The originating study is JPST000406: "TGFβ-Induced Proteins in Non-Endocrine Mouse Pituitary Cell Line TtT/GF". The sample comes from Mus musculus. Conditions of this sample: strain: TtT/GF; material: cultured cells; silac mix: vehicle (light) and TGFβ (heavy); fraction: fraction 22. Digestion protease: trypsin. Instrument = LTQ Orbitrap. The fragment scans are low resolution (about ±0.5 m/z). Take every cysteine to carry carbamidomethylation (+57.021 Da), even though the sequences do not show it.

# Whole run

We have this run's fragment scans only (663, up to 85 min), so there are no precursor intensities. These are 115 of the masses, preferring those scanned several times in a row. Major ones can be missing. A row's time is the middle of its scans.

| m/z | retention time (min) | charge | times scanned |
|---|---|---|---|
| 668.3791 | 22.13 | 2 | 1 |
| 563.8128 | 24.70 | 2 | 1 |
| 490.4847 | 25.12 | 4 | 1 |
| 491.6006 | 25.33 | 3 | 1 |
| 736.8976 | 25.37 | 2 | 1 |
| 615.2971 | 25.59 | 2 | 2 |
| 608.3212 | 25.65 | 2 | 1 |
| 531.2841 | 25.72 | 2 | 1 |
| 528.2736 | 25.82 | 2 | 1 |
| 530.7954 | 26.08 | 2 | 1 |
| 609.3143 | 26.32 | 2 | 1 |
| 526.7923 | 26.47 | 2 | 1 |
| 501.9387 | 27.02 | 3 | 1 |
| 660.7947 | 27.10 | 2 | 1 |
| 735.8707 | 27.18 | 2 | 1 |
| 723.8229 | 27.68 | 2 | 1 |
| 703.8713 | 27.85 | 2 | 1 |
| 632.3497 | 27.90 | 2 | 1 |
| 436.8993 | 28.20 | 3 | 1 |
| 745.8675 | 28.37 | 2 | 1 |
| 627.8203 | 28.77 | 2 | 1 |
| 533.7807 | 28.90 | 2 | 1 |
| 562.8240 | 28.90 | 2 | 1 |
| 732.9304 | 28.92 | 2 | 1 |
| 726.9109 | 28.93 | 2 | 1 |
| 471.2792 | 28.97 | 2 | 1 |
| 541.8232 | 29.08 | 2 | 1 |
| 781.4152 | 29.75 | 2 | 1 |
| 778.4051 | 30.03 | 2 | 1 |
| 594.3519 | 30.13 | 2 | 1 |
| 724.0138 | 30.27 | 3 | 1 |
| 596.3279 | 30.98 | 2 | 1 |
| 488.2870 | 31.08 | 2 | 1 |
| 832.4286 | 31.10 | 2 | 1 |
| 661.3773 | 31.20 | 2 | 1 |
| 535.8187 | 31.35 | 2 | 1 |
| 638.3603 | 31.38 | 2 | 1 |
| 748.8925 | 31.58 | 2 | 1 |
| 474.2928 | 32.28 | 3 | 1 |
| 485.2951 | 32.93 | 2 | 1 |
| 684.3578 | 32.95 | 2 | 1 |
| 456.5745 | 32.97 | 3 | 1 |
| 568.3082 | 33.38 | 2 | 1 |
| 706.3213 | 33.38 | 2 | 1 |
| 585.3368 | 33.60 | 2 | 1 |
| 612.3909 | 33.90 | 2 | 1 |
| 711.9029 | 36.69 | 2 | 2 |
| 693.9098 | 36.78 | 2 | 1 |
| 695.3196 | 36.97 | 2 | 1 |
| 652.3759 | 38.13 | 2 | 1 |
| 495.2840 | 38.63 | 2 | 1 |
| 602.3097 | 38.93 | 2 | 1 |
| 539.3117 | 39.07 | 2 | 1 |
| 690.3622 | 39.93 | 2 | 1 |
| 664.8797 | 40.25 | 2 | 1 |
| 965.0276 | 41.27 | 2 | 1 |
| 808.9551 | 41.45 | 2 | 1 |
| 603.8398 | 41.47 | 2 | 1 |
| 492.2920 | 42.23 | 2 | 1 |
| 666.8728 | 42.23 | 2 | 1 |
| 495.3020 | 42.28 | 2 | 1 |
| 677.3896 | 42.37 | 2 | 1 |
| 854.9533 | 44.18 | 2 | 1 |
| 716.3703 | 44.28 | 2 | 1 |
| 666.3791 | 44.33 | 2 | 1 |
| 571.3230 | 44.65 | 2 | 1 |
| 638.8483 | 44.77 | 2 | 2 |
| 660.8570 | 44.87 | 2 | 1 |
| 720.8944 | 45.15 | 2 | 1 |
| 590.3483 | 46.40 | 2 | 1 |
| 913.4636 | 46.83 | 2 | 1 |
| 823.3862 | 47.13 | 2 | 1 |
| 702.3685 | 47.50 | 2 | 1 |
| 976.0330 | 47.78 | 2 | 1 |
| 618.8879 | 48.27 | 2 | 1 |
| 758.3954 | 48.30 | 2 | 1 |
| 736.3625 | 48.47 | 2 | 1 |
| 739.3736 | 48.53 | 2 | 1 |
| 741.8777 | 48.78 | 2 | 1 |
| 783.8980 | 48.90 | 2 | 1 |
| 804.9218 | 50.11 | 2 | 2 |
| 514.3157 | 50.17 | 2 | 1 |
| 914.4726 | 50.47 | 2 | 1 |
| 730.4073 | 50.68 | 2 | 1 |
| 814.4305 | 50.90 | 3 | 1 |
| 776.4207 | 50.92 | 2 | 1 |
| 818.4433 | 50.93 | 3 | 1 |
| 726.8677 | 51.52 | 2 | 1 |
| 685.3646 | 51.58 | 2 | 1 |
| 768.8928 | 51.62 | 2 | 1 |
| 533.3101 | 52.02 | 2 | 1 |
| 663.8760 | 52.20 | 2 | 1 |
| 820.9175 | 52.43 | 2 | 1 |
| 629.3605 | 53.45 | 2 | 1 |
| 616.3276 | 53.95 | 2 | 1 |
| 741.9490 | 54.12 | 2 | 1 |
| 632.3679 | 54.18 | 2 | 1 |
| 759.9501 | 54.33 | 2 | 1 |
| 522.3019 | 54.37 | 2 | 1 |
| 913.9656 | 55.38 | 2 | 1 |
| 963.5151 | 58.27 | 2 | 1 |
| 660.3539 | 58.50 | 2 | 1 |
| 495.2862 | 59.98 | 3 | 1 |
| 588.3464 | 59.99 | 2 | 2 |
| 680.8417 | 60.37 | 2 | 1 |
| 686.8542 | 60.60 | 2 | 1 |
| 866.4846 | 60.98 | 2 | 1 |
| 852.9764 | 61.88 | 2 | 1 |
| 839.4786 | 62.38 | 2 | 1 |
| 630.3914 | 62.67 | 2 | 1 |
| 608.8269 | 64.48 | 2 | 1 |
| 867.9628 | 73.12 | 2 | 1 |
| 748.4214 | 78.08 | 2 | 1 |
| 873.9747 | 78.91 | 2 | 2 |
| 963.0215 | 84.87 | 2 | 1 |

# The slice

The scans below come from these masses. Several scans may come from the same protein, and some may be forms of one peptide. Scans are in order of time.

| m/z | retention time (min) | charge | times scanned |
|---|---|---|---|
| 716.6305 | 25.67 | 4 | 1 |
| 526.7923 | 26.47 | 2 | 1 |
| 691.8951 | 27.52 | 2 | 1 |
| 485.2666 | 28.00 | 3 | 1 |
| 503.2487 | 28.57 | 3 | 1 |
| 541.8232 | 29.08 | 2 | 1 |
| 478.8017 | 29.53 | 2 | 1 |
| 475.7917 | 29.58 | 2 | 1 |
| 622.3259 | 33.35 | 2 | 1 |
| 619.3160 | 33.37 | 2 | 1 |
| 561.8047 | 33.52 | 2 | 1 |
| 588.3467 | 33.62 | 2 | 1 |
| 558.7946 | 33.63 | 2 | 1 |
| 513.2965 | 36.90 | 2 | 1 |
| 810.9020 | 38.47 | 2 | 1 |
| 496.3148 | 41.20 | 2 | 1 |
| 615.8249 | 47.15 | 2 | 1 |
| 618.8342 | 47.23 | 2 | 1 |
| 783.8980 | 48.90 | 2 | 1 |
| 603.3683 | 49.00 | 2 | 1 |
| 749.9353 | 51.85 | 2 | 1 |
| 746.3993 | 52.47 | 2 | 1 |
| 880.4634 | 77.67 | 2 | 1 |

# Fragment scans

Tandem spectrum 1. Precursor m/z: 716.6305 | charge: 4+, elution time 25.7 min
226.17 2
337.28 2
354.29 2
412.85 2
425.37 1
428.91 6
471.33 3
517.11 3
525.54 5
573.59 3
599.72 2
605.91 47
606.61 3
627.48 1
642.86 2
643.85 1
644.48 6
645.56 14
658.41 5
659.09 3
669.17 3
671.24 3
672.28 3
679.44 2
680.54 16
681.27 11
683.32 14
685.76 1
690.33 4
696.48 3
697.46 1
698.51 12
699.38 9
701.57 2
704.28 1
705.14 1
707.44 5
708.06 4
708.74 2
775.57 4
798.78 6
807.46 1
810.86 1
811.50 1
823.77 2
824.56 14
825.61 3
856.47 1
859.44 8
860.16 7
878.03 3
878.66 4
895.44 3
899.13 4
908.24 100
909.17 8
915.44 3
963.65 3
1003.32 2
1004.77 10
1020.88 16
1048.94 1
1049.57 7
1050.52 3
Annotation: [(412.85, "b8(2+)"), (471.33, "b5"), (605.91, "y16(3+)"), (679.44, "b7-NH3"), (696.48, "b7"), (697.46, "b7 iso1"), (824.56, "b8"), (825.61, "b8 iso1"), (859.44, "y15(2+)"), (908.24, "y16(2+)"), (1004.77, "b19(2+)"), (1020.88, "y18(2+)"), (1049.57, "b10"), (1050.52, "b10 iso1")]
Proposed sequence: K[Label:13C(6)]PPAAPQQPQPPAPHPPQHPQNQAHR[Label:13C(6)], confident
From: Cytoskeleton-associated protein 4 (Ckap4, Q8BMK4)

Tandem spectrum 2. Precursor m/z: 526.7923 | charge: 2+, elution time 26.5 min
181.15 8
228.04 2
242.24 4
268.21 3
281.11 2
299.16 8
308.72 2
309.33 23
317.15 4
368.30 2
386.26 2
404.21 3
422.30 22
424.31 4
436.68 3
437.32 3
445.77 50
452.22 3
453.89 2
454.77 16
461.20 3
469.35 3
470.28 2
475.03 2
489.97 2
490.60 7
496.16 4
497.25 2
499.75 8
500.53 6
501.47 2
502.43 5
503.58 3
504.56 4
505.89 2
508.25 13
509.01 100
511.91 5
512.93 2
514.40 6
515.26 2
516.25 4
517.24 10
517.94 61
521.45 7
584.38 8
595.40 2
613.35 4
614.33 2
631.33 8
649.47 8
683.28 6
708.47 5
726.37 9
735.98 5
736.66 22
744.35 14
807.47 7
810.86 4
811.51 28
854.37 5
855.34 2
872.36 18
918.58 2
Annotation: [(181.15, "y1"), (299.16, "b4-H2O"), (309.33, "y2"), (317.15, "b4"), (422.30, "y3"), (445.77, "y8-H2O(2+)"), (454.77, "y8(2+)"), (517.94, "precursor-H2O(2+)"), (521.45, "y4"), (613.35, "b7-H2O"), (631.33, "b7"), (649.47, "y5"), (726.37, "b8-H2O"), (736.66, "y6"), (744.35, "b8"), (807.47, "y7"), (854.37, "b9-H2O"), (872.36, "b9")]
Proposed sequence: GSTASQVLQR[Label:13C(6)], confident
From: Solute carrier family 25 member 3 (Slc25a3, Q8VEM8)

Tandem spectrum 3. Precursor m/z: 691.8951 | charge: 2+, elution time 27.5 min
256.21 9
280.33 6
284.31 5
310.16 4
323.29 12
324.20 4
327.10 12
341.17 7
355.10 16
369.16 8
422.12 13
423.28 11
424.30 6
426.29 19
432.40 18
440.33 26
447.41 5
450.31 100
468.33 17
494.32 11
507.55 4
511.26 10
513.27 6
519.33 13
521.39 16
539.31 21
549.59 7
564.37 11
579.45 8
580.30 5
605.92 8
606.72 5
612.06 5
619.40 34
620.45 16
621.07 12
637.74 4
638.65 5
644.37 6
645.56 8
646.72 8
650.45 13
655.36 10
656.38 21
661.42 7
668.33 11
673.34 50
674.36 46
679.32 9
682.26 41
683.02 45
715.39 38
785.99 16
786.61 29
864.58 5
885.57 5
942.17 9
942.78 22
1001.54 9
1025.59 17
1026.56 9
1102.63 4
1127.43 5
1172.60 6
Annotation: [(256.21, "b3"), (519.33, "y4"), (564.37, "y11(2+)"), (579.45, "b7-H2O"), (621.07, "y12(2+)"), (650.45, "b8-H2O"), (656.38, "y13(2+)"), (668.33, "b8"), (683.02, "precursor-H2O(2+)"), (715.39, "y6"), (786.61, "y7"), (864.58, "b10"), (885.57, "y8"), (942.78, "y9"), (1001.54, "b11"), (1102.63, "b12")]
Proposed sequence: AALGQGVAPVHTQK[Label:13C(6)], confident
From: Treacle protein (Tcof1, O08784)

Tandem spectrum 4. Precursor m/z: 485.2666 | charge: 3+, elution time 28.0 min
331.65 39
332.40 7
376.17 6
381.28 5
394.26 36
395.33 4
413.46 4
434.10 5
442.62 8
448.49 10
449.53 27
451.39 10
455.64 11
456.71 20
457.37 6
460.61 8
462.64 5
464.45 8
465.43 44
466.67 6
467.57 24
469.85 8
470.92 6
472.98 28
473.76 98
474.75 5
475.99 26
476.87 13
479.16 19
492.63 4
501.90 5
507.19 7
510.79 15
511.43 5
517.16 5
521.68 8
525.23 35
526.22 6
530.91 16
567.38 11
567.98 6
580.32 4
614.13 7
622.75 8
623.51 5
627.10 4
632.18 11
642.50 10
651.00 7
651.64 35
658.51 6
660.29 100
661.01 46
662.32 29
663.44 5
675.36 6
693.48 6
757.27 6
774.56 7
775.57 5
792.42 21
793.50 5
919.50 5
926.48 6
Annotation: [(331.65, "y6(2+)"), (376.17, "y4-H2O"), (381.28, "y7(2+)"), (394.26, "y4"), (395.33, "y4 iso1"), (451.39, "y9-H2O(2+)"), (460.61, "y9(2+)"), (465.43, "b9(2+)"), (510.79, "y10(2+)"), (525.23, "y5"), (526.22, "y5 iso1"), (530.91, "b10(2+)"), (567.38, "y11(2+)"), (622.75, "b12(2+) or y12-H2O(2+)"), (632.18, "y12(2+)"), (642.50, "b13-H2O(2+)"), (651.64, "b13(2+)"), (660.29, "y13(2+)"), (662.32, "y6"), (663.44, "y6 iso1"), (693.48, "b7"), (792.42, "b8"), (793.50, "b8 iso1"), (919.50, "y9")]
Proposed sequence: K[Label:13C(6)]GEITGTVHMPSGK[Label:13C(6)], confident
From: Filamin-B (Flnb, Q80X90)

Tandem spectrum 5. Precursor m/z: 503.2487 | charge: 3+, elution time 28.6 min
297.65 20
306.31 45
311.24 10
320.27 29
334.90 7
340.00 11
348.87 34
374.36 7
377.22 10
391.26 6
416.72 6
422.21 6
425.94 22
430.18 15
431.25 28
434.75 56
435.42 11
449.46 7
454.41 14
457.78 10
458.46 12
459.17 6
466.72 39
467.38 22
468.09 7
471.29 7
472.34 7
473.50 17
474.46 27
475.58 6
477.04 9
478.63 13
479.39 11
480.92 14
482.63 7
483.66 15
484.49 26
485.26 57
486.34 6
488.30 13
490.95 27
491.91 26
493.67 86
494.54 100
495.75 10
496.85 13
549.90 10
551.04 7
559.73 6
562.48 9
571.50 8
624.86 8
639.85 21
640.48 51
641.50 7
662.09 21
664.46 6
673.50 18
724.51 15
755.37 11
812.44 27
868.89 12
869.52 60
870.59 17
Annotation: [(320.27, "b6(2+)"), (348.87, "b7(2+)"), (374.36, "b4"), (377.22, "b8(2+)"), (434.75, "b9(2+)"), (449.46, "y12(3+)"), (454.41, "y3"), (571.50, "b11(2+)"), (624.86, "y11(2+)"), (640.48, "y4"), (641.50, "y4 iso1"), (673.50, "y12(2+)"), (755.37, "y5"), (812.44, "y6"), (869.52, "y7"), (870.59, "y7 iso1")]
Proposed sequence: R[Label:13C(6)]PGGQHGGDWSWR[Label:13C(6)], confident
From: Mannosyl-oligosaccharide glucosidase (Mogs, Q80UM7)

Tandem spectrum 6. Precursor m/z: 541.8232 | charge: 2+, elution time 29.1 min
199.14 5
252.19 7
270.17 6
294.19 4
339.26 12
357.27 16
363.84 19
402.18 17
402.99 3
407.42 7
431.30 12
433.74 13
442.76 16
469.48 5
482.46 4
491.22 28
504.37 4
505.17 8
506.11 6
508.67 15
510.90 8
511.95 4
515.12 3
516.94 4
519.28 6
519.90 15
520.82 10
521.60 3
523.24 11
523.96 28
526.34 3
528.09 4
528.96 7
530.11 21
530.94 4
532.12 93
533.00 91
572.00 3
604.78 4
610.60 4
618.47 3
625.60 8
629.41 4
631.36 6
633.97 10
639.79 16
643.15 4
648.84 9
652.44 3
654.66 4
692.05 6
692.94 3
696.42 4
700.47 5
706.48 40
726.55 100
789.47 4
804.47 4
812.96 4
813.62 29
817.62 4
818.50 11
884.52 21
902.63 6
Annotation: [(199.14, "b2"), (252.19, "b3-H2O"), (270.17, "b3"), (294.19, "y2"), (339.26, "b4-H2O"), (357.27, "b4"), (363.84, "y6(2+)"), (431.30, "y3"), (442.76, "y8(2+) or b9-H2O(2+)"), (629.41, "y5"), (652.44, "b7"), (726.55, "y6"), (789.47, "b8"), (813.62, "y7"), (884.52, "y8 or b9-H2O"), (902.63, "b9")]
Proposed sequence: TPASPVVHIR[Label:13C(6)], confident
From: Heterogeneous nuclear ribonucleoprotein L (Hnrnpl, Q8R081)

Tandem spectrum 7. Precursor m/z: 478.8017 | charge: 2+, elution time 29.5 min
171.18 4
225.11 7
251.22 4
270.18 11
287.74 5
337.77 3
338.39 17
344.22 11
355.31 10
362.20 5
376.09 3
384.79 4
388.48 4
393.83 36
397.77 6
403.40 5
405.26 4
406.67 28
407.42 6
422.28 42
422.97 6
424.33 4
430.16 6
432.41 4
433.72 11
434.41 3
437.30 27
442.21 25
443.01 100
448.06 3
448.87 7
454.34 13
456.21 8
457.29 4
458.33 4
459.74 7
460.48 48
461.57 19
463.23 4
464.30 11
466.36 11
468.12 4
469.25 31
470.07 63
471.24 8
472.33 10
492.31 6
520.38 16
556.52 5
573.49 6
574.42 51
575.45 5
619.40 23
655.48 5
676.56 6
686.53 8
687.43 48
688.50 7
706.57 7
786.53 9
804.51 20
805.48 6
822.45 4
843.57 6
Annotation: [(171.18, "b2"), (270.18, "b3"), (287.74, "y5(2+)"), (338.39, "y3"), (344.22, "y6(2+)"), (355.31, "a4"), (393.83, "y7(2+)"), (422.28, "y8(2+)"), (437.30, "y4"), (470.07, "precursor-H2O(2+)"), (492.31, "a5"), (520.38, "b5"), (574.42, "y5"), (575.45, "y5 iso1"), (619.40, "b6"), (676.56, "b7"), (687.43, "y6"), (688.50, "y6 iso1"), (786.53, "y7"), (804.51, "b8"), (805.48, "b8 iso1"), (843.57, "y8")]
Proposed sequence: LGVLHVGQK[Label:13C(6)], confident
From: Phosphatidylinositol-3-phosphatase SAC1 (Sacm1l, Q9EP69)

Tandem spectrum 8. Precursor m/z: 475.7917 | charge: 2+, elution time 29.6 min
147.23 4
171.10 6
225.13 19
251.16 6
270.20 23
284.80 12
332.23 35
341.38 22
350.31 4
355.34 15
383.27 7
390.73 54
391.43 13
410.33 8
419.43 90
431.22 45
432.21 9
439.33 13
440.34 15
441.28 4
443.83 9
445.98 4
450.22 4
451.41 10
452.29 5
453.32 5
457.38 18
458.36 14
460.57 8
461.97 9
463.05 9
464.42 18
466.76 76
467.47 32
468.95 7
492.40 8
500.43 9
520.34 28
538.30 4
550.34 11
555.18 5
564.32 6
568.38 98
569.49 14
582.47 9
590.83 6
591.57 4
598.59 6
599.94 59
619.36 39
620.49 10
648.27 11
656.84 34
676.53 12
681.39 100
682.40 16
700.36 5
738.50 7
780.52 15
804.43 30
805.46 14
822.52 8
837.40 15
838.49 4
Against scan 7, the neutral mass is about 6.02 Da lighter. The peaks in common include that scan's b2, b3, b5, b6, b7 and b8. Moved by the same mass, divided by the ion's charge: that scan's y3 to 332.23, y4 to 431.22, y5 to 568.38, y5(2+) to 284.80, y6 to 681.39.
Annotation: [(147.23, "y1"), (171.10, "b2"), (270.20, "b3"), (284.80, "y5(2+)"), (332.23, "y3"), (341.38, "y6(2+)"), (383.27, "b4"), (390.73, "y7(2+)"), (419.43, "y8(2+)"), (431.22, "y4"), (432.21, "y4 iso1"), (466.76, "precursor-H2O(2+)"), (492.40, "a5"), (520.34, "b5"), (550.34, "y5-H2O"), (568.38, "y5"), (569.49, "y5 iso1"), (619.36, "b6"), (620.49, "b6 iso1"), (676.53, "b7"), (681.39, "y6"), (682.40, "y6 iso1"), (780.52, "y7"), (804.43, "b8"), (805.46, "b8 iso1"), (837.40, "y8"), (838.49, "y8 iso1")]
Proposed sequence: LGVLHVGQK, confident
From: Phosphatidylinositol-3-phosphatase SAC1 (Sacm1l, Q9EP69)

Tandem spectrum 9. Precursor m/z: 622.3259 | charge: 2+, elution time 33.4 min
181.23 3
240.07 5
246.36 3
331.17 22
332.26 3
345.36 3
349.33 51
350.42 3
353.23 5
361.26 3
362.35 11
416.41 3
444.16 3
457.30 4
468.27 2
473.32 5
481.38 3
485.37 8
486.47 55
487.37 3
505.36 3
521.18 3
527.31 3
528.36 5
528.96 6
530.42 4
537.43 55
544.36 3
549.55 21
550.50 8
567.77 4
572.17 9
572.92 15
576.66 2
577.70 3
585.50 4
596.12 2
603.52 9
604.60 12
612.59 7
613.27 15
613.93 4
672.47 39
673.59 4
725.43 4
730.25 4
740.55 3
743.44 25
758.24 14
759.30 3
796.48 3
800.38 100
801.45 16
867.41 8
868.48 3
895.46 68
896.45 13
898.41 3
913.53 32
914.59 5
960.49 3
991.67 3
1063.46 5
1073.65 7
Annotation: [(181.23, "y1"), (331.17, "b3"), (349.33, "y3"), (350.42, "y3 iso1"), (416.41, "a4"), (444.16, "b4"), (457.30, "y8(2+)"), (468.27, "y4-H2O"), (473.32, "a5"), (486.47, "y4"), (487.37, "y4 iso1"), (537.43, "y9(2+)"), (544.36, "a6"), (572.17, "b6"), (572.92, "y10(2+)"), (613.27, "precursor-H2O(2+)"), (672.47, "y5"), (673.59, "y5 iso1"), (725.43, "y6-H2O"), (743.44, "y6"), (758.24, "b7"), (759.30, "b7 iso1"), (800.38, "y7"), (801.45, "y7 iso1"), (867.41, "a8"), (895.46, "b8"), (896.45, "b8 iso1"), (913.53, "y8"), (914.59, "y8 iso1"), (1063.46, "b10"), (1073.65, "y9")]
Proposed sequence: VACIGAWHPAR[Label:13C(6)], confident
From: Large ribosomal subunit protein uL3 (Rpl3, P27659) (or a close relative)

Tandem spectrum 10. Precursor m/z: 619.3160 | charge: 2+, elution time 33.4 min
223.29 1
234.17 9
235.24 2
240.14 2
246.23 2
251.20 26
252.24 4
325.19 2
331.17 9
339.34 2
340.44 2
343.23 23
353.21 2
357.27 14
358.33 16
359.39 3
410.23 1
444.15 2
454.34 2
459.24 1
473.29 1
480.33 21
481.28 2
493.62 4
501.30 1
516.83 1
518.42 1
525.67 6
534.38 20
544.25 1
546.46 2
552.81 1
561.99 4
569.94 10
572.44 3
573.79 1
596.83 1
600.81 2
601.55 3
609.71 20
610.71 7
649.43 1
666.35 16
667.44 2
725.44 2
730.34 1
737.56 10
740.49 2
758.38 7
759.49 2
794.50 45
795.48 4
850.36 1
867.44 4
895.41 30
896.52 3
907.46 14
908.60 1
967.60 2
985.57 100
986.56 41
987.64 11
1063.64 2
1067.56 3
Against scan 9, the neutral mass is about 6.02 Da lighter. Recurring here: that scan's b3, b4, b6, b7, b8 and b10. Moved by the same mass: scan 9's y3 to 343.23, y4 to 480.33, y5 to 666.35, y6 to 737.56, y7 to 794.50.
Annotation: [(246.23, "y2"), (331.17, "b3"), (343.23, "y3"), (444.15, "b4"), (480.33, "y4"), (481.28, "y4 iso1"), (501.30, "b5"), (534.38, "y9(2+)"), (569.94, "y10(2+)"), (572.44, "b6"), (666.35, "y5"), (667.44, "y5 iso1"), (737.56, "y6"), (758.38, "b7"), (759.49, "b7 iso1"), (794.50, "y7"), (795.48, "y7 iso1"), (867.44, "a8"), (895.41, "b8"), (896.52, "b8 iso1"), (907.46, "y8"), (908.60, "y8 iso1"), (1063.64, "b10"), (1067.56, "y9")]
Proposed sequence: VACIGAWHPAR, confident
From: Large ribosomal subunit protein uL3 (Rpl3, P27659) (or a close relative)

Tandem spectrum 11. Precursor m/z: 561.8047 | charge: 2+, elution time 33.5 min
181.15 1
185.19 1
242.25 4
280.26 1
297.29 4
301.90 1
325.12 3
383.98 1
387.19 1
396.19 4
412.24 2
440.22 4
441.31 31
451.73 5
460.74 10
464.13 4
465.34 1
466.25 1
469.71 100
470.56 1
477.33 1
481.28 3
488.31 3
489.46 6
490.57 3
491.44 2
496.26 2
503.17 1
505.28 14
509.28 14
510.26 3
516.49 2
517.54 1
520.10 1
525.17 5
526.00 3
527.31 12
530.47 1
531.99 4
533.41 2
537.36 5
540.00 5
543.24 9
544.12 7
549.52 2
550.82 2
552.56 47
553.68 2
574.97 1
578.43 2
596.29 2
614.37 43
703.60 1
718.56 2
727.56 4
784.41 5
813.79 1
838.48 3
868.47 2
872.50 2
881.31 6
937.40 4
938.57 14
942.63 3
Annotation: [(242.25, "b3"), (396.19, "b5"), (440.22, "y3"), (441.31, "y8(2+)"), (460.74, "y9-H2O(2+)"), (469.71, "y9(2+)"), (505.28, "y10(2+)"), (509.28, "b6 or y4-H2O"), (527.31, "y4"), (552.56, "precursor-H2O(2+)"), (614.37, "y5"), (727.56, "y6"), (784.41, "y7"), (938.57, "y9"), (942.63, "b10")]
Proposed sequence: IAGPGLSSCVR[Label:13C(6)], confident
From: Filamin-B (Flnb, Q80X90)

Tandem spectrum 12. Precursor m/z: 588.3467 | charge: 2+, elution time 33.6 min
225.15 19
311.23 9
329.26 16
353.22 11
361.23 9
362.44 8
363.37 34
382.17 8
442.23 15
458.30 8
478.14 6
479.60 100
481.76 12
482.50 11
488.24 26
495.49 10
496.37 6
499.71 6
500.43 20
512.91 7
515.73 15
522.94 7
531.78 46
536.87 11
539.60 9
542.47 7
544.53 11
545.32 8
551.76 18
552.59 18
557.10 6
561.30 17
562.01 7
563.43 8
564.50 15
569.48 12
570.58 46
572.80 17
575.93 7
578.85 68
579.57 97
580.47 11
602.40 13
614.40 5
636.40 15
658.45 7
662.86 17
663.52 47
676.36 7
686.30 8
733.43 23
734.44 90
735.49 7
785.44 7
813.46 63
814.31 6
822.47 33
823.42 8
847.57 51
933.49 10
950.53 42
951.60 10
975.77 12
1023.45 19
Annotation: [(311.23, "b3-H2O"), (329.26, "b3"), (363.37, "y3"), (442.23, "b4"), (500.43, "y4"), (522.94, "y9-H2O(2+)"), (531.78, "y9(2+)"), (579.57, "precursor-H2O(2+)"), (658.45, "b6-H2O"), (663.52, "y5"), (676.36, "b6"), (734.44, "y6"), (735.49, "y6 iso1"), (785.44, "a7"), (813.46, "b7"), (814.31, "b7 iso1"), (847.57, "y7"), (975.77, "y8")]
Proposed sequence: LSQLAYHPLK[Label:13C(6)], confident
From: Protein Niban 2 (Niban2, Q8R1F1)

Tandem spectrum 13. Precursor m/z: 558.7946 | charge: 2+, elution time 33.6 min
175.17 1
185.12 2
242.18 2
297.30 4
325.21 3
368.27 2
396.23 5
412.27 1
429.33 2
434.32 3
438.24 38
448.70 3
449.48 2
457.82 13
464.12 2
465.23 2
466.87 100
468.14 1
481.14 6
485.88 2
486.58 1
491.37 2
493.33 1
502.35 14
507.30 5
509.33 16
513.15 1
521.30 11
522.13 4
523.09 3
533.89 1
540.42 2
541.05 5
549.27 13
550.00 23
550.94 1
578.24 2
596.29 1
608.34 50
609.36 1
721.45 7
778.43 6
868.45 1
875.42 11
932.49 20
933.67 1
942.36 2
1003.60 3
Compared with scan 11, the neutral mass is about 6.02 Da lighter. Shared peaks include that scan's b5. Moved by the same mass: that scan's y3 to 434.32, y4 to 521.30, y5 to 608.34, y6 to 721.45, y7 to 778.43.
Annotation: [(175.17, "y1"), (368.27, "a5"), (396.23, "b5"), (429.33, "y8-H2O(2+)"), (434.32, "y3"), (438.24, "y8(2+)"), (457.82, "y9-H2O(2+)"), (466.87, "y9(2+)"), (502.35, "y10(2+)"), (509.33, "b6"), (521.30, "y4"), (522.13, "y4 iso1"), (550.00, "precursor-H2O(2+)"), (608.34, "y5"), (609.36, "y5 iso1"), (721.45, "y6"), (778.43, "y7"), (875.42, "y8"), (932.49, "y9"), (933.67, "y9 iso1"), (1003.60, "y10")]
Proposed sequence: IAGPGLSSCVR, confident
From: Filamin-B (Flnb, Q80X90)

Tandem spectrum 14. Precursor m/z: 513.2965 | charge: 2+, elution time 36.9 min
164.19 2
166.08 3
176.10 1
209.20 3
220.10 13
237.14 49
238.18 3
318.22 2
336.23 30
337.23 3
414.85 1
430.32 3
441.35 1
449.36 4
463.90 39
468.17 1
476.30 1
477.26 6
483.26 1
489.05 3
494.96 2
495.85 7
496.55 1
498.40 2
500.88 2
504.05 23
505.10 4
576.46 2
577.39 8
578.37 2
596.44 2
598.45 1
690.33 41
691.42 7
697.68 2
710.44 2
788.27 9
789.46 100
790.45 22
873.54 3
Annotation: [(209.20, "a2"), (220.10, "b2-NH3"), (237.14, "b2"), (318.22, "b3-H2O"), (336.23, "b3"), (430.32, "y3"), (449.36, "b4"), (463.90, "y7(2+)"), (504.05, "precursor-H2O(2+)"), (577.39, "y4"), (596.44, "b5"), (690.33, "y5"), (691.42, "y5 iso1"), (710.44, "b6"), (789.46, "y6"), (790.45, "y6 iso1"), (873.54, "b7")]
Proposed sequence: VHVIFNYK[Label:13C(6)], confident
From: Calreticulin (Calr, P14211)

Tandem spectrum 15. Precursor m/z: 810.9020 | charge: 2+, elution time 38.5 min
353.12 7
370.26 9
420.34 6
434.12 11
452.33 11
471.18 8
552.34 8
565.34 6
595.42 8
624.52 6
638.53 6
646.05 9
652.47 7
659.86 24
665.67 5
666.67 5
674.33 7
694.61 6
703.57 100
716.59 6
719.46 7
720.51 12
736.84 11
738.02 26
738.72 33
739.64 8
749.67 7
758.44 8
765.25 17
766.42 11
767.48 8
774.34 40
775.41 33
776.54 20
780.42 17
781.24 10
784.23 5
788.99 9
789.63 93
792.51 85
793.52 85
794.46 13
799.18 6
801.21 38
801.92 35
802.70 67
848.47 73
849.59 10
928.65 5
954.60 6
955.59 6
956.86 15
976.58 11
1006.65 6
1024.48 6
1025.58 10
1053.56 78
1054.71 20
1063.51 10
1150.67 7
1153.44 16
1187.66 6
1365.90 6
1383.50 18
Annotation: [(353.12, "y3"), (434.12, "b3"), (624.52, "y6"), (674.33, "y12(2+)"), (801.92, "precursor-H2O(2+)"), (1053.56, "y10"), (1054.71, "y10 iso1"), (1187.66, "y11"), (1383.50, "b12")]
Proposed sequence: CICK[Label:13C(6)]PGFQLASDGR[Label:13C(6)], confident
From: Fibrillin-1 (Fbn1, Q61554)

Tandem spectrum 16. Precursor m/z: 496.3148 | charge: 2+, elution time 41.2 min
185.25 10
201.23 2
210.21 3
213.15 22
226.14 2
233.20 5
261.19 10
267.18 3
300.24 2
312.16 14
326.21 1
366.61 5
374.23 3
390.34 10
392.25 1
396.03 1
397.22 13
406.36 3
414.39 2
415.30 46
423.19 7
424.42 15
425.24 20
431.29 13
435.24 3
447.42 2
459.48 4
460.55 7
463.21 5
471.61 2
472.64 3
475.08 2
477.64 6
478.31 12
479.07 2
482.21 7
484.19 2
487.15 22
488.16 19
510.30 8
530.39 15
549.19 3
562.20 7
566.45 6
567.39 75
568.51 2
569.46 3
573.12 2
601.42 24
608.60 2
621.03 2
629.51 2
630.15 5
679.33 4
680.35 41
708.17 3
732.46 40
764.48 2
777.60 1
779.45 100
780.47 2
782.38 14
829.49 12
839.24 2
Annotation: [(185.25, "a2"), (210.21, "y2"), (213.15, "b2"), (312.16, "b3"), (390.34, "y9(2+)"), (397.22, "a4"), (423.19, "y5"), (425.24, "b4"), (482.21, "b5"), (487.15, "precursor-H2O(2+)"), (510.30, "y6"), (549.19, "y7-H2O"), (567.39, "y7"), (568.51, "y7 iso1"), (569.46, "b6"), (680.35, "y8"), (779.45, "y9"), (780.47, "y9 iso1"), (782.38, "b9")]
Proposed sequence: LVVLGSGGVGK[Label:13C(6)], leaning; else LVVIGSGGVGK[Label:13C(6)], doubtful
From: Ras-related protein Rap-1b (Rap1b, Q99JI6) (or a close relative)

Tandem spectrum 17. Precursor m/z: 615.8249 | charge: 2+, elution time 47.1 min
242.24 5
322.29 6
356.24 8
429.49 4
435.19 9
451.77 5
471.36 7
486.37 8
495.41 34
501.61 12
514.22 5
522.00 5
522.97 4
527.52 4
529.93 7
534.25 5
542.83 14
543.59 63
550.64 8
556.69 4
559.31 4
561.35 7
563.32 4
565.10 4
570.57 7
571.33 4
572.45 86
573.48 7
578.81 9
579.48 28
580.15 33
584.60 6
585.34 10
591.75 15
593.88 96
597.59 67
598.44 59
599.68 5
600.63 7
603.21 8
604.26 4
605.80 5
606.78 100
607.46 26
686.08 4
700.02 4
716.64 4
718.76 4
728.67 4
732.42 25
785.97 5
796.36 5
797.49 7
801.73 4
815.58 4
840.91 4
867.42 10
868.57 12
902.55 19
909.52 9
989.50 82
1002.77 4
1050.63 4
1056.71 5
Annotation: [(242.24, "b2"), (322.29, "y2"), (435.19, "y3"), (451.77, "y7(2+)"), (471.36, "a5"), (486.37, "y8-H2O(2+)"), (495.41, "y8(2+)"), (559.31, "y9(2+)"), (572.45, "y4"), (573.48, "y4 iso1"), (606.78, "precursor-H2O(2+)"), (732.42, "y5"), (796.36, "b7"), (902.55, "y7"), (909.52, "b8"), (989.50, "y8"), (1056.71, "b9")]
Proposed sequence: LQSGICHLFR, confident
From: Aspartate--tRNA ligase, cytoplasmic (Dars1, Q922B2)

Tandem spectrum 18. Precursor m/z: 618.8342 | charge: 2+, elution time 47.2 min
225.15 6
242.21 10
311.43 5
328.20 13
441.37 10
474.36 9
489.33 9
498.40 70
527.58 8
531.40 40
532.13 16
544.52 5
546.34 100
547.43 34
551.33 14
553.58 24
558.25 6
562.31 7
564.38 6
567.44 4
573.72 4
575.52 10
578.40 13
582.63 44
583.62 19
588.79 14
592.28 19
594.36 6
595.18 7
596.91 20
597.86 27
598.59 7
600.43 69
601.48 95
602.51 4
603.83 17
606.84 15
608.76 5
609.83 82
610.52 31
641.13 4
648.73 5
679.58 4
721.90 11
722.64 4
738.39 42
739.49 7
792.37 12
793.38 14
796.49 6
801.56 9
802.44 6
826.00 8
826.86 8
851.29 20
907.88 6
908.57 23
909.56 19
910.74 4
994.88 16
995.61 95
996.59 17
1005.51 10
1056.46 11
Compared with scan 17, this peptide measures about 6.02 Da heavier. Shared peaks include that scan's b2, b7, b8 and b9. Shifted by that mass: scan 17's y2 to 328.20, y3 to 441.37, y4 to 578.40, y5 to 738.39, y7 to 908.57.
Annotation: [(225.15, "b2-NH3"), (242.21, "b2"), (328.20, "y2"), (441.37, "y3"), (489.33, "y8-H2O(2+)"), (498.40, "y8(2+)"), (562.31, "y9(2+)"), (578.40, "y4"), (609.83, "precursor-H2O(2+)"), (738.39, "y5"), (739.49, "y5 iso1"), (796.49, "b7"), (908.57, "y7"), (909.56, "b8"), (910.74, "b8 iso1"), (995.61, "y8"), (996.59, "y8 iso1"), (1056.46, "b9")]
Proposed sequence: LQSGICHLFR[Label:13C(6)], confident
From: Aspartate--tRNA ligase, cytoplasmic (Dars1, Q922B2)

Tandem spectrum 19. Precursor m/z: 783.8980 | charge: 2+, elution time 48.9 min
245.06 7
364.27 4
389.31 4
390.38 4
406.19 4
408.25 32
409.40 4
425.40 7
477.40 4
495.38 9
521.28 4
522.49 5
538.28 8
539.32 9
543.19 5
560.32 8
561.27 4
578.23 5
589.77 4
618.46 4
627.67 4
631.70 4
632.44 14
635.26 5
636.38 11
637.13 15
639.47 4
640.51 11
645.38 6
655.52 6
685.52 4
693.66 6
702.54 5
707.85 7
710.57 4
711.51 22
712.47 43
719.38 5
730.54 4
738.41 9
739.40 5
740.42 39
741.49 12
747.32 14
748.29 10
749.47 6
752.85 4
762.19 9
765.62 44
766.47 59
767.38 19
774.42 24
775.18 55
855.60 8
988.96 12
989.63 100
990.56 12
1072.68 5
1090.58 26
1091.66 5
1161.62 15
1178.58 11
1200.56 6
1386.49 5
Annotation: [(389.31, "b3-NH3"), (406.19, "b3"), (495.38, "y3"), (560.32, "b5-H2O"), (578.23, "b5"), (632.44, "y4"), (636.38, "y10-H2O(2+)"), (645.38, "y10(2+)"), (702.54, "y11(2+)"), (775.18, "precursor-H2O(2+)"), (989.63, "y7"), (990.56, "y7 iso1"), (1090.58, "y8"), (1091.66, "y8 iso1"), (1161.62, "y9"), (1200.56, "b10")]
Proposed sequence: YNQATPIFHQWR[Label:13C(6)], confident
From: Vasodilator-stimulated phosphoprotein (Vasp, P70460)

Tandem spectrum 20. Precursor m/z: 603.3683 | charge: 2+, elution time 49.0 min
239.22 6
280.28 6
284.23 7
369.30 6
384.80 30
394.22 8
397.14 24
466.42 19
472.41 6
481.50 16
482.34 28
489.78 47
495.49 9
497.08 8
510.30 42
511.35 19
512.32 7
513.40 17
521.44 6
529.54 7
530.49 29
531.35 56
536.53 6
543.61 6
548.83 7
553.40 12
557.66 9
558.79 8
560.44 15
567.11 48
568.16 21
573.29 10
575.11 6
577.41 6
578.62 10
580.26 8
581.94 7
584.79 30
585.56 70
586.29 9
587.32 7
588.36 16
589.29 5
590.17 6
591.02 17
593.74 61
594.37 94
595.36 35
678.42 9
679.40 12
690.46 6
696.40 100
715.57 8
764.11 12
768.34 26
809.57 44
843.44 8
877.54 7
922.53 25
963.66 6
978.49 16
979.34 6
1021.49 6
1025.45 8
Annotation: [(280.28, "y2"), (284.23, "b3"), (369.30, "a4"), (394.22, "y3"), (397.14, "b4"), (481.50, "y4"), (510.30, "b5"), (511.35, "b5 iso1"), (577.41, "y5-H2O"), (594.37, "precursor-H2O(2+)"), (595.36, "y5"), (678.42, "y6-H2O"), (679.40, "y6-NH3"), (696.40, "y6"), (809.57, "y7"), (922.53, "y8"), (1021.49, "y9"), (1025.45, "b10")]
Proposed sequence: LAVLITNSNVR[Label:13C(6)], confident
From: Galactokinase (Galk1, Q9R0N0)

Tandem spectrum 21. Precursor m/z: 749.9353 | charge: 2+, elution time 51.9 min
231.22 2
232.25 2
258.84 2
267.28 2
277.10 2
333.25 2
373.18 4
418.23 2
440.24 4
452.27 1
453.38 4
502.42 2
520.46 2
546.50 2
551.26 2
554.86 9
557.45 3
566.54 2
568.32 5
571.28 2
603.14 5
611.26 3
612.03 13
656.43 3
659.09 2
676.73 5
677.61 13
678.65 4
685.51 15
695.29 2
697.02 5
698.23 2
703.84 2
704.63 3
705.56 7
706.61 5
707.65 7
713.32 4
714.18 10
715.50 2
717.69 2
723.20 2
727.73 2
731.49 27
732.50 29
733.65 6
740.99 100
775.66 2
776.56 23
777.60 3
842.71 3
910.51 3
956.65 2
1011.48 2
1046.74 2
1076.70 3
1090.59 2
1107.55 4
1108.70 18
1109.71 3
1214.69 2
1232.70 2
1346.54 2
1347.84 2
Annotation: [(267.28, "y2"), (373.18, "b3-H2O"), (453.38, "y4"), (554.86, "y10(2+)"), (566.54, "y5"), (571.28, "b5-H2O"), (612.03, "y11(2+)"), (685.51, "y12(2+)"), (705.56, "b6-H2O"), (740.99, "precursor-H2O(2+)"), (776.56, "y7"), (777.60, "y7 iso1"), (910.51, "y8"), (1108.70, "y10"), (1109.71, "y10 iso1"), (1232.70, "b11")]
Proposed sequence: EFNPTK[Label:13C(6)]PLLSVNK[Label:13C(6)], confident
From: Ataxin-2-like protein (Atxn2l, Q7TQH0)

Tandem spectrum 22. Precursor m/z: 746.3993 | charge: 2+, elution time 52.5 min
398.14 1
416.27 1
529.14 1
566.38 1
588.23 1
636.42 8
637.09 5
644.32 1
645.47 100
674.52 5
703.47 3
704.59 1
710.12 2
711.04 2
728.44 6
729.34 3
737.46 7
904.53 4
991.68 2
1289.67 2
Annotation: [(566.38, "y6"), (588.23, "b6"), (636.42, "y14-H2O(2+)"), (645.47, "y14(2+)"), (711.04, "y15(2+)"), (737.46, "precursor-H2O(2+)"), (904.53, "y10"), (1289.67, "y14")]
Proposed sequence: AMPSNSPVAALAATGK[Label:13C(6)], fairly confident
From: Vesicle-associated membrane protein-associated protein B (Vapb, Q9QY76)

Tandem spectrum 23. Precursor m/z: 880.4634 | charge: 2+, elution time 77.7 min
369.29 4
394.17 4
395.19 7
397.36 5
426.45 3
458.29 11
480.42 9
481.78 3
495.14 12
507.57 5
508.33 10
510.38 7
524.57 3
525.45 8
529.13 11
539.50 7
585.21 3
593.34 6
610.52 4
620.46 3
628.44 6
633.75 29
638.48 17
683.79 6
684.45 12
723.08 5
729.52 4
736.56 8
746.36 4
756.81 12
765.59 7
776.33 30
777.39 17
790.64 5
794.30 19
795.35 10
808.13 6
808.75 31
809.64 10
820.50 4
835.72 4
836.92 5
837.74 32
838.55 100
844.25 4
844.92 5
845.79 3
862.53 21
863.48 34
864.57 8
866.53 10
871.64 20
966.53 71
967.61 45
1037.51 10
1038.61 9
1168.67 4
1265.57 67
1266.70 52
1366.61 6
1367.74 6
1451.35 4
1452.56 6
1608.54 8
Annotation: [(394.17, "b3"), (495.14, "b4"), (633.75, "y12(2+)"), (683.79, "y13(2+)"), (776.33, "b7-H2O"), (777.39, "b7-H2O iso1"), (794.30, "b7"), (871.64, "precursor-H2O(2+)"), (966.53, "y9"), (967.61, "y9 iso1"), (1037.51, "y10"), (1168.67, "y11"), (1265.57, "y12"), (1266.70, "y12 iso1"), (1366.61, "y13"), (1367.74, "y13 iso1")]
Proposed sequence: VMYTPMAPGNYLIGVK[Label:13C(6)], fairly confident
From: Filamin-B (Flnb, Q80X90)

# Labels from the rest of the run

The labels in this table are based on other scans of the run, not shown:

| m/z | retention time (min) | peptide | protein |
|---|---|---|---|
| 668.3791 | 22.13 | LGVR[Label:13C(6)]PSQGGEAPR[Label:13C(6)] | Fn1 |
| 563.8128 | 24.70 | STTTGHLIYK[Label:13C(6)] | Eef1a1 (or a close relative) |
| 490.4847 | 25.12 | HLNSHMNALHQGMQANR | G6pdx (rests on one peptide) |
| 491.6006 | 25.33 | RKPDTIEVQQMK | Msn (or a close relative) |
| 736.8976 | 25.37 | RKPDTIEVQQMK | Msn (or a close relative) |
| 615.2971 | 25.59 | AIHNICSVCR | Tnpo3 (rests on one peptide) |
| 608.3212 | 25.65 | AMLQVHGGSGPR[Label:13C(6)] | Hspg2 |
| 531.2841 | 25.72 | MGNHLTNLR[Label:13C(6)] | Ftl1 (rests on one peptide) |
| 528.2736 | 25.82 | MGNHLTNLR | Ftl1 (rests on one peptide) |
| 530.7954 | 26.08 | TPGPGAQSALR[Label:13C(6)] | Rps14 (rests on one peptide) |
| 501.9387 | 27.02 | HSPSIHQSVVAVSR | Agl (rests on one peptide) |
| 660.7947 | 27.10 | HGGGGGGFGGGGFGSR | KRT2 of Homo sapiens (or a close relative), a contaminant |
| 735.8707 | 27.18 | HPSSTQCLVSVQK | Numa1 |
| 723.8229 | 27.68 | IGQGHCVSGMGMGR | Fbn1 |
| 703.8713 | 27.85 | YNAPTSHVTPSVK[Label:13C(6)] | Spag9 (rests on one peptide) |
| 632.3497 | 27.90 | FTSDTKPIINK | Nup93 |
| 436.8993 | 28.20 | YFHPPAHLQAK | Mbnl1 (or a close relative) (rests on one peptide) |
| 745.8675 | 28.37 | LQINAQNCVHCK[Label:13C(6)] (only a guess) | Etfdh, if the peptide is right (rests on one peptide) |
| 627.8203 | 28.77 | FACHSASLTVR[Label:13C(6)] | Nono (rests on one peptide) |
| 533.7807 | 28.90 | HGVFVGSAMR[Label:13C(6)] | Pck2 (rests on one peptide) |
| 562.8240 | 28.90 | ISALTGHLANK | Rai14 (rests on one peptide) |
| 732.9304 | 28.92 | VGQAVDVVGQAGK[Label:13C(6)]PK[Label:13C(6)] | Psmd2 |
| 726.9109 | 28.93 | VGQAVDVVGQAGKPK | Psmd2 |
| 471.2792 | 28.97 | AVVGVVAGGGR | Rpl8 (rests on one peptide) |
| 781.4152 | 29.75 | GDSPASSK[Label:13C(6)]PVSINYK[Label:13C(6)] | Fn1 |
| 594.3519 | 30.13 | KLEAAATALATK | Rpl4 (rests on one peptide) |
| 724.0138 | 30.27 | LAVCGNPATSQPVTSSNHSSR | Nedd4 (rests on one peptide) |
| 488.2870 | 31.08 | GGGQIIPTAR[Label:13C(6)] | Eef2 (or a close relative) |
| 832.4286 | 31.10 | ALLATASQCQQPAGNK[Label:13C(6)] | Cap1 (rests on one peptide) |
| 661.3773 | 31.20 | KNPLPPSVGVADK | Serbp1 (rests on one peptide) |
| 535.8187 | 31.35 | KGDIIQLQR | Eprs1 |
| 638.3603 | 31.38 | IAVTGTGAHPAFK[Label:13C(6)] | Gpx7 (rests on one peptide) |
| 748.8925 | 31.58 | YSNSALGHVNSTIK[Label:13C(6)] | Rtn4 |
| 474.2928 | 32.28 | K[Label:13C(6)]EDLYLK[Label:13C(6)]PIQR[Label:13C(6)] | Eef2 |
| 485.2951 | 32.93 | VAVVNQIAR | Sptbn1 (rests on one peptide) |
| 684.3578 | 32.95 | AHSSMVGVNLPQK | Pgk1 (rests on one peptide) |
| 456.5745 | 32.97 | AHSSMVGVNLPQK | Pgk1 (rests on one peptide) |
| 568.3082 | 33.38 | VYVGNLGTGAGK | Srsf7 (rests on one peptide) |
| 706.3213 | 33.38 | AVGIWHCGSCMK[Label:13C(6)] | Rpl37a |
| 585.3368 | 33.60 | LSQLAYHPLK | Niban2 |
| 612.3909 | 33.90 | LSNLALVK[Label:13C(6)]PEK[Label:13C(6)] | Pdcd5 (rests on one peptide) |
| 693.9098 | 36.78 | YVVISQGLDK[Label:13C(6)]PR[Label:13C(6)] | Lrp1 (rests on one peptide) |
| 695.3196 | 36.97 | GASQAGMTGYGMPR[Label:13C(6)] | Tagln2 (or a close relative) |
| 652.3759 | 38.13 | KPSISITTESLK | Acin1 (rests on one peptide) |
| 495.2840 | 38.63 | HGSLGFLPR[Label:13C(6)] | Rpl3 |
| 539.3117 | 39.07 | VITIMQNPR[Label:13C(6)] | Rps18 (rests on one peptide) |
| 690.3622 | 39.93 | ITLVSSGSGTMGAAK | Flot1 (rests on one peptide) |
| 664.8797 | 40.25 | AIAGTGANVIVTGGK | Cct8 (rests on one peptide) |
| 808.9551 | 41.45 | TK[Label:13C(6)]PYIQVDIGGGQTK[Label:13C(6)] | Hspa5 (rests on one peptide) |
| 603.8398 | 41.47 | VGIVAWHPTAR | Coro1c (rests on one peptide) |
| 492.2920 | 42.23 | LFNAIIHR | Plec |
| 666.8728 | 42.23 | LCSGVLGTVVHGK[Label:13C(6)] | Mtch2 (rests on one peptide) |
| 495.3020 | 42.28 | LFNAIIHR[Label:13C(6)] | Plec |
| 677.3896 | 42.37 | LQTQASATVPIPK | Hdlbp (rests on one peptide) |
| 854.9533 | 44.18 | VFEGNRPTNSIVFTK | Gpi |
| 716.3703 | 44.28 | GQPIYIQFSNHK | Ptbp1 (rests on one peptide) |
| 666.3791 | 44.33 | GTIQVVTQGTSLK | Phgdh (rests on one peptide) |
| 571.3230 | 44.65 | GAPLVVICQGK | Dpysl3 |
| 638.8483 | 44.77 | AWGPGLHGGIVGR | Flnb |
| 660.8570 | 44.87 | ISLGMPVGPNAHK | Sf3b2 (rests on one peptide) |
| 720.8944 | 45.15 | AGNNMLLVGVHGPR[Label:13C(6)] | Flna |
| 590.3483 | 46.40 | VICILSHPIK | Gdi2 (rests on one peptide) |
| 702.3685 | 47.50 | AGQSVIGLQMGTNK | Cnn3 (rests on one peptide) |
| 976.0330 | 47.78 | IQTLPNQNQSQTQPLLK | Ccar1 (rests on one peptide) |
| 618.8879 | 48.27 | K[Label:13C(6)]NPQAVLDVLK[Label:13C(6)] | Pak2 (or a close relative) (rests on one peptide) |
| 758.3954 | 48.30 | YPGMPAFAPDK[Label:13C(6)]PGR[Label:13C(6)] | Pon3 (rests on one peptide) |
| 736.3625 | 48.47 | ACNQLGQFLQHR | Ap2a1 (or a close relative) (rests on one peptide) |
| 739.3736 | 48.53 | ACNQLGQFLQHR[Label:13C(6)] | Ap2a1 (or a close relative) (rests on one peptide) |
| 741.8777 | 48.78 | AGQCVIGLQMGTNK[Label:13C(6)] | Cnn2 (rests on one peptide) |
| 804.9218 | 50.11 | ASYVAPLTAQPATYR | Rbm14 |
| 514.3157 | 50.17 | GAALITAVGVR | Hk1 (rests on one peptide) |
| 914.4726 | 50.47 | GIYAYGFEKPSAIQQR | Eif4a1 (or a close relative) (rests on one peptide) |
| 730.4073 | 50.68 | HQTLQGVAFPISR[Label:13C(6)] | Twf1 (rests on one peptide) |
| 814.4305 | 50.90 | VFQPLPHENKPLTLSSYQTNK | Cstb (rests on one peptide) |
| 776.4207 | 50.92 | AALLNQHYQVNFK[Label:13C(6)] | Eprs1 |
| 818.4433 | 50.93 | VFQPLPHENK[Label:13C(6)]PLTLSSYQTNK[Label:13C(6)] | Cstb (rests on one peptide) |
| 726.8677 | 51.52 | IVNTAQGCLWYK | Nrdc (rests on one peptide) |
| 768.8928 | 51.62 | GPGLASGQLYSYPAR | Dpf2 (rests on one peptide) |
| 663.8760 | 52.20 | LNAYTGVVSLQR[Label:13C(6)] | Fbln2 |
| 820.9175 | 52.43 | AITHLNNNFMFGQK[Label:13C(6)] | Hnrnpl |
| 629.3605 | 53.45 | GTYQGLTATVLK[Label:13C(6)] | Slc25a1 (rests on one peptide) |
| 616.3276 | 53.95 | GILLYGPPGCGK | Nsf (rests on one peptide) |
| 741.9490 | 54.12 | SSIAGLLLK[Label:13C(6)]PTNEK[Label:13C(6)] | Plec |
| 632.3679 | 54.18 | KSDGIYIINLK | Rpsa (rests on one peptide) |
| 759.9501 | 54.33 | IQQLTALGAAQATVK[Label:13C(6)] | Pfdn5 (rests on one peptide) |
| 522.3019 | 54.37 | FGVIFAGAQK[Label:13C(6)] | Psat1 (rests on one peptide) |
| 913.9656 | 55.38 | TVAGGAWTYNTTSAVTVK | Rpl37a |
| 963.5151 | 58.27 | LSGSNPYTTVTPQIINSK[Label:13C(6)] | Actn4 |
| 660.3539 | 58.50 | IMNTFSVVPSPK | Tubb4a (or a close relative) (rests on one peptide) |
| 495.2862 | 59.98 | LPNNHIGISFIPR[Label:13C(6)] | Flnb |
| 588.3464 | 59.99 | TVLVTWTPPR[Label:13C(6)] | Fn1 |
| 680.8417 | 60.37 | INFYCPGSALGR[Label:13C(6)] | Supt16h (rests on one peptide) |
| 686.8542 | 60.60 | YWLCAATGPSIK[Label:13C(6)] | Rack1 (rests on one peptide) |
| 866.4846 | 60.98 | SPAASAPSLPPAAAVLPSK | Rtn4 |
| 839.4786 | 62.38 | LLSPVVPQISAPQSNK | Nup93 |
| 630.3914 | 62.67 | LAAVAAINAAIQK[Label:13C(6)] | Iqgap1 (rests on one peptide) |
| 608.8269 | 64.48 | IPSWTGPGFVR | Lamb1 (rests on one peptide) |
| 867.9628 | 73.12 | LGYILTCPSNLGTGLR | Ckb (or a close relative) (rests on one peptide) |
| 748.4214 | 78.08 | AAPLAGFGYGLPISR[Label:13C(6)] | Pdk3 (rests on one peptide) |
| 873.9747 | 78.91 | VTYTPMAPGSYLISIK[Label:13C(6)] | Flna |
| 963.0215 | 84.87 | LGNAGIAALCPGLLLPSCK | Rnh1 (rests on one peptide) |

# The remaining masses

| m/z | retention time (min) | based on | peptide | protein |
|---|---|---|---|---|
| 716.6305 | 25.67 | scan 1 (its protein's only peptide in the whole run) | K[Label:13C(6)]PPAAPQQPQPPAPHPPQHPQNQAHR[Label:13C(6)] | Ckap4 (rests on one peptide) |
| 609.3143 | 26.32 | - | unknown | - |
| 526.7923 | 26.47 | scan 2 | GSTASQVLQR[Label:13C(6)] | Slc25a3 |
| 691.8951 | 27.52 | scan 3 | AALGQGVAPVHTQK[Label:13C(6)] | Tcof1 |
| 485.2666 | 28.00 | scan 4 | K[Label:13C(6)]GEITGTVHMPSGK[Label:13C(6)] | Flnb |
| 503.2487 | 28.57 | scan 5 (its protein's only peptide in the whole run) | R[Label:13C(6)]PGGQHGGDWSWR[Label:13C(6)] | Mogs (rests on one peptide) |
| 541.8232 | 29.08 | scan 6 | TPASPVVHIR[Label:13C(6)] | Hnrnpl |
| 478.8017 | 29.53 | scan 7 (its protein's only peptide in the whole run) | LGVLHVGQK[Label:13C(6)] | Sacm1l (rests on one peptide) |
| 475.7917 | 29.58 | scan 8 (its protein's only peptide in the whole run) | LGVLHVGQK | Sacm1l (rests on one peptide) |
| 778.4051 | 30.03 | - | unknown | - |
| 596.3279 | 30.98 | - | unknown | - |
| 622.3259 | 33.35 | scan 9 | VACIGAWHPAR[Label:13C(6)] | Rpl3 (or a close relative) |
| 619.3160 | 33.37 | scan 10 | VACIGAWHPAR | Rpl3 (or a close relative) |
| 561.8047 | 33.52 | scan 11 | IAGPGLSSCVR[Label:13C(6)] | Flnb |
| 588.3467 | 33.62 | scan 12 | LSQLAYHPLK[Label:13C(6)] | Niban2 |
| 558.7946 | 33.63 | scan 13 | IAGPGLSSCVR | Flnb |
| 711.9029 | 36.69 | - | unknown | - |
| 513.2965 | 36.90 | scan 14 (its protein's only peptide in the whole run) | VHVIFNYK[Label:13C(6)] | Calr (rests on one peptide) |
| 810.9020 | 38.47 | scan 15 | CICK[Label:13C(6)]PGFQLASDGR[Label:13C(6)] | Fbn1 |
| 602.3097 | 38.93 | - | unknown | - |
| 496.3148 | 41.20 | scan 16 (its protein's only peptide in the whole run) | LVVLGSGGVGK[Label:13C(6)] (I or L uncertain) | Rap1b (or a close relative) (rests on one peptide) |
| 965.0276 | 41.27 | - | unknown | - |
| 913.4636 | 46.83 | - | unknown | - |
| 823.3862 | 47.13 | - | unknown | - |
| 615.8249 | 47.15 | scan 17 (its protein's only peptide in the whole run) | LQSGICHLFR | Dars1 (rests on one peptide) |
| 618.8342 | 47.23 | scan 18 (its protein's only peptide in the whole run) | LQSGICHLFR[Label:13C(6)] | Dars1 (rests on one peptide) |
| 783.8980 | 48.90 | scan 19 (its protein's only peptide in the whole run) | YNQATPIFHQWR[Label:13C(6)] | Vasp (rests on one peptide) |
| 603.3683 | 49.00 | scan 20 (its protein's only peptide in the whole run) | LAVLITNSNVR[Label:13C(6)] | Galk1 (rests on one peptide) |
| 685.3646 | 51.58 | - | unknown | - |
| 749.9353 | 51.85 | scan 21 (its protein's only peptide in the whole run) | EFNPTK[Label:13C(6)]PLLSVNK[Label:13C(6)] | Atxn2l (rests on one peptide) |
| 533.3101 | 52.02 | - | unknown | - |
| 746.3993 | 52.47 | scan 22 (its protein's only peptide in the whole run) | AMPSNSPVAALAATGK[Label:13C(6)] | Vapb (rests on one peptide) |
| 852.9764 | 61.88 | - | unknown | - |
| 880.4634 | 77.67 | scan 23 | VMYTPMAPGNYLIGVK[Label:13C(6)] | Flnb |

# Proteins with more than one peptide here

- Scans 4, 11, 13 and 23: 3 peptides of Filamin-B (Flnb, Q80X90). These scans cover residues 1426-1436, 1757-1770 and 2440-2455 of its 2602 residues.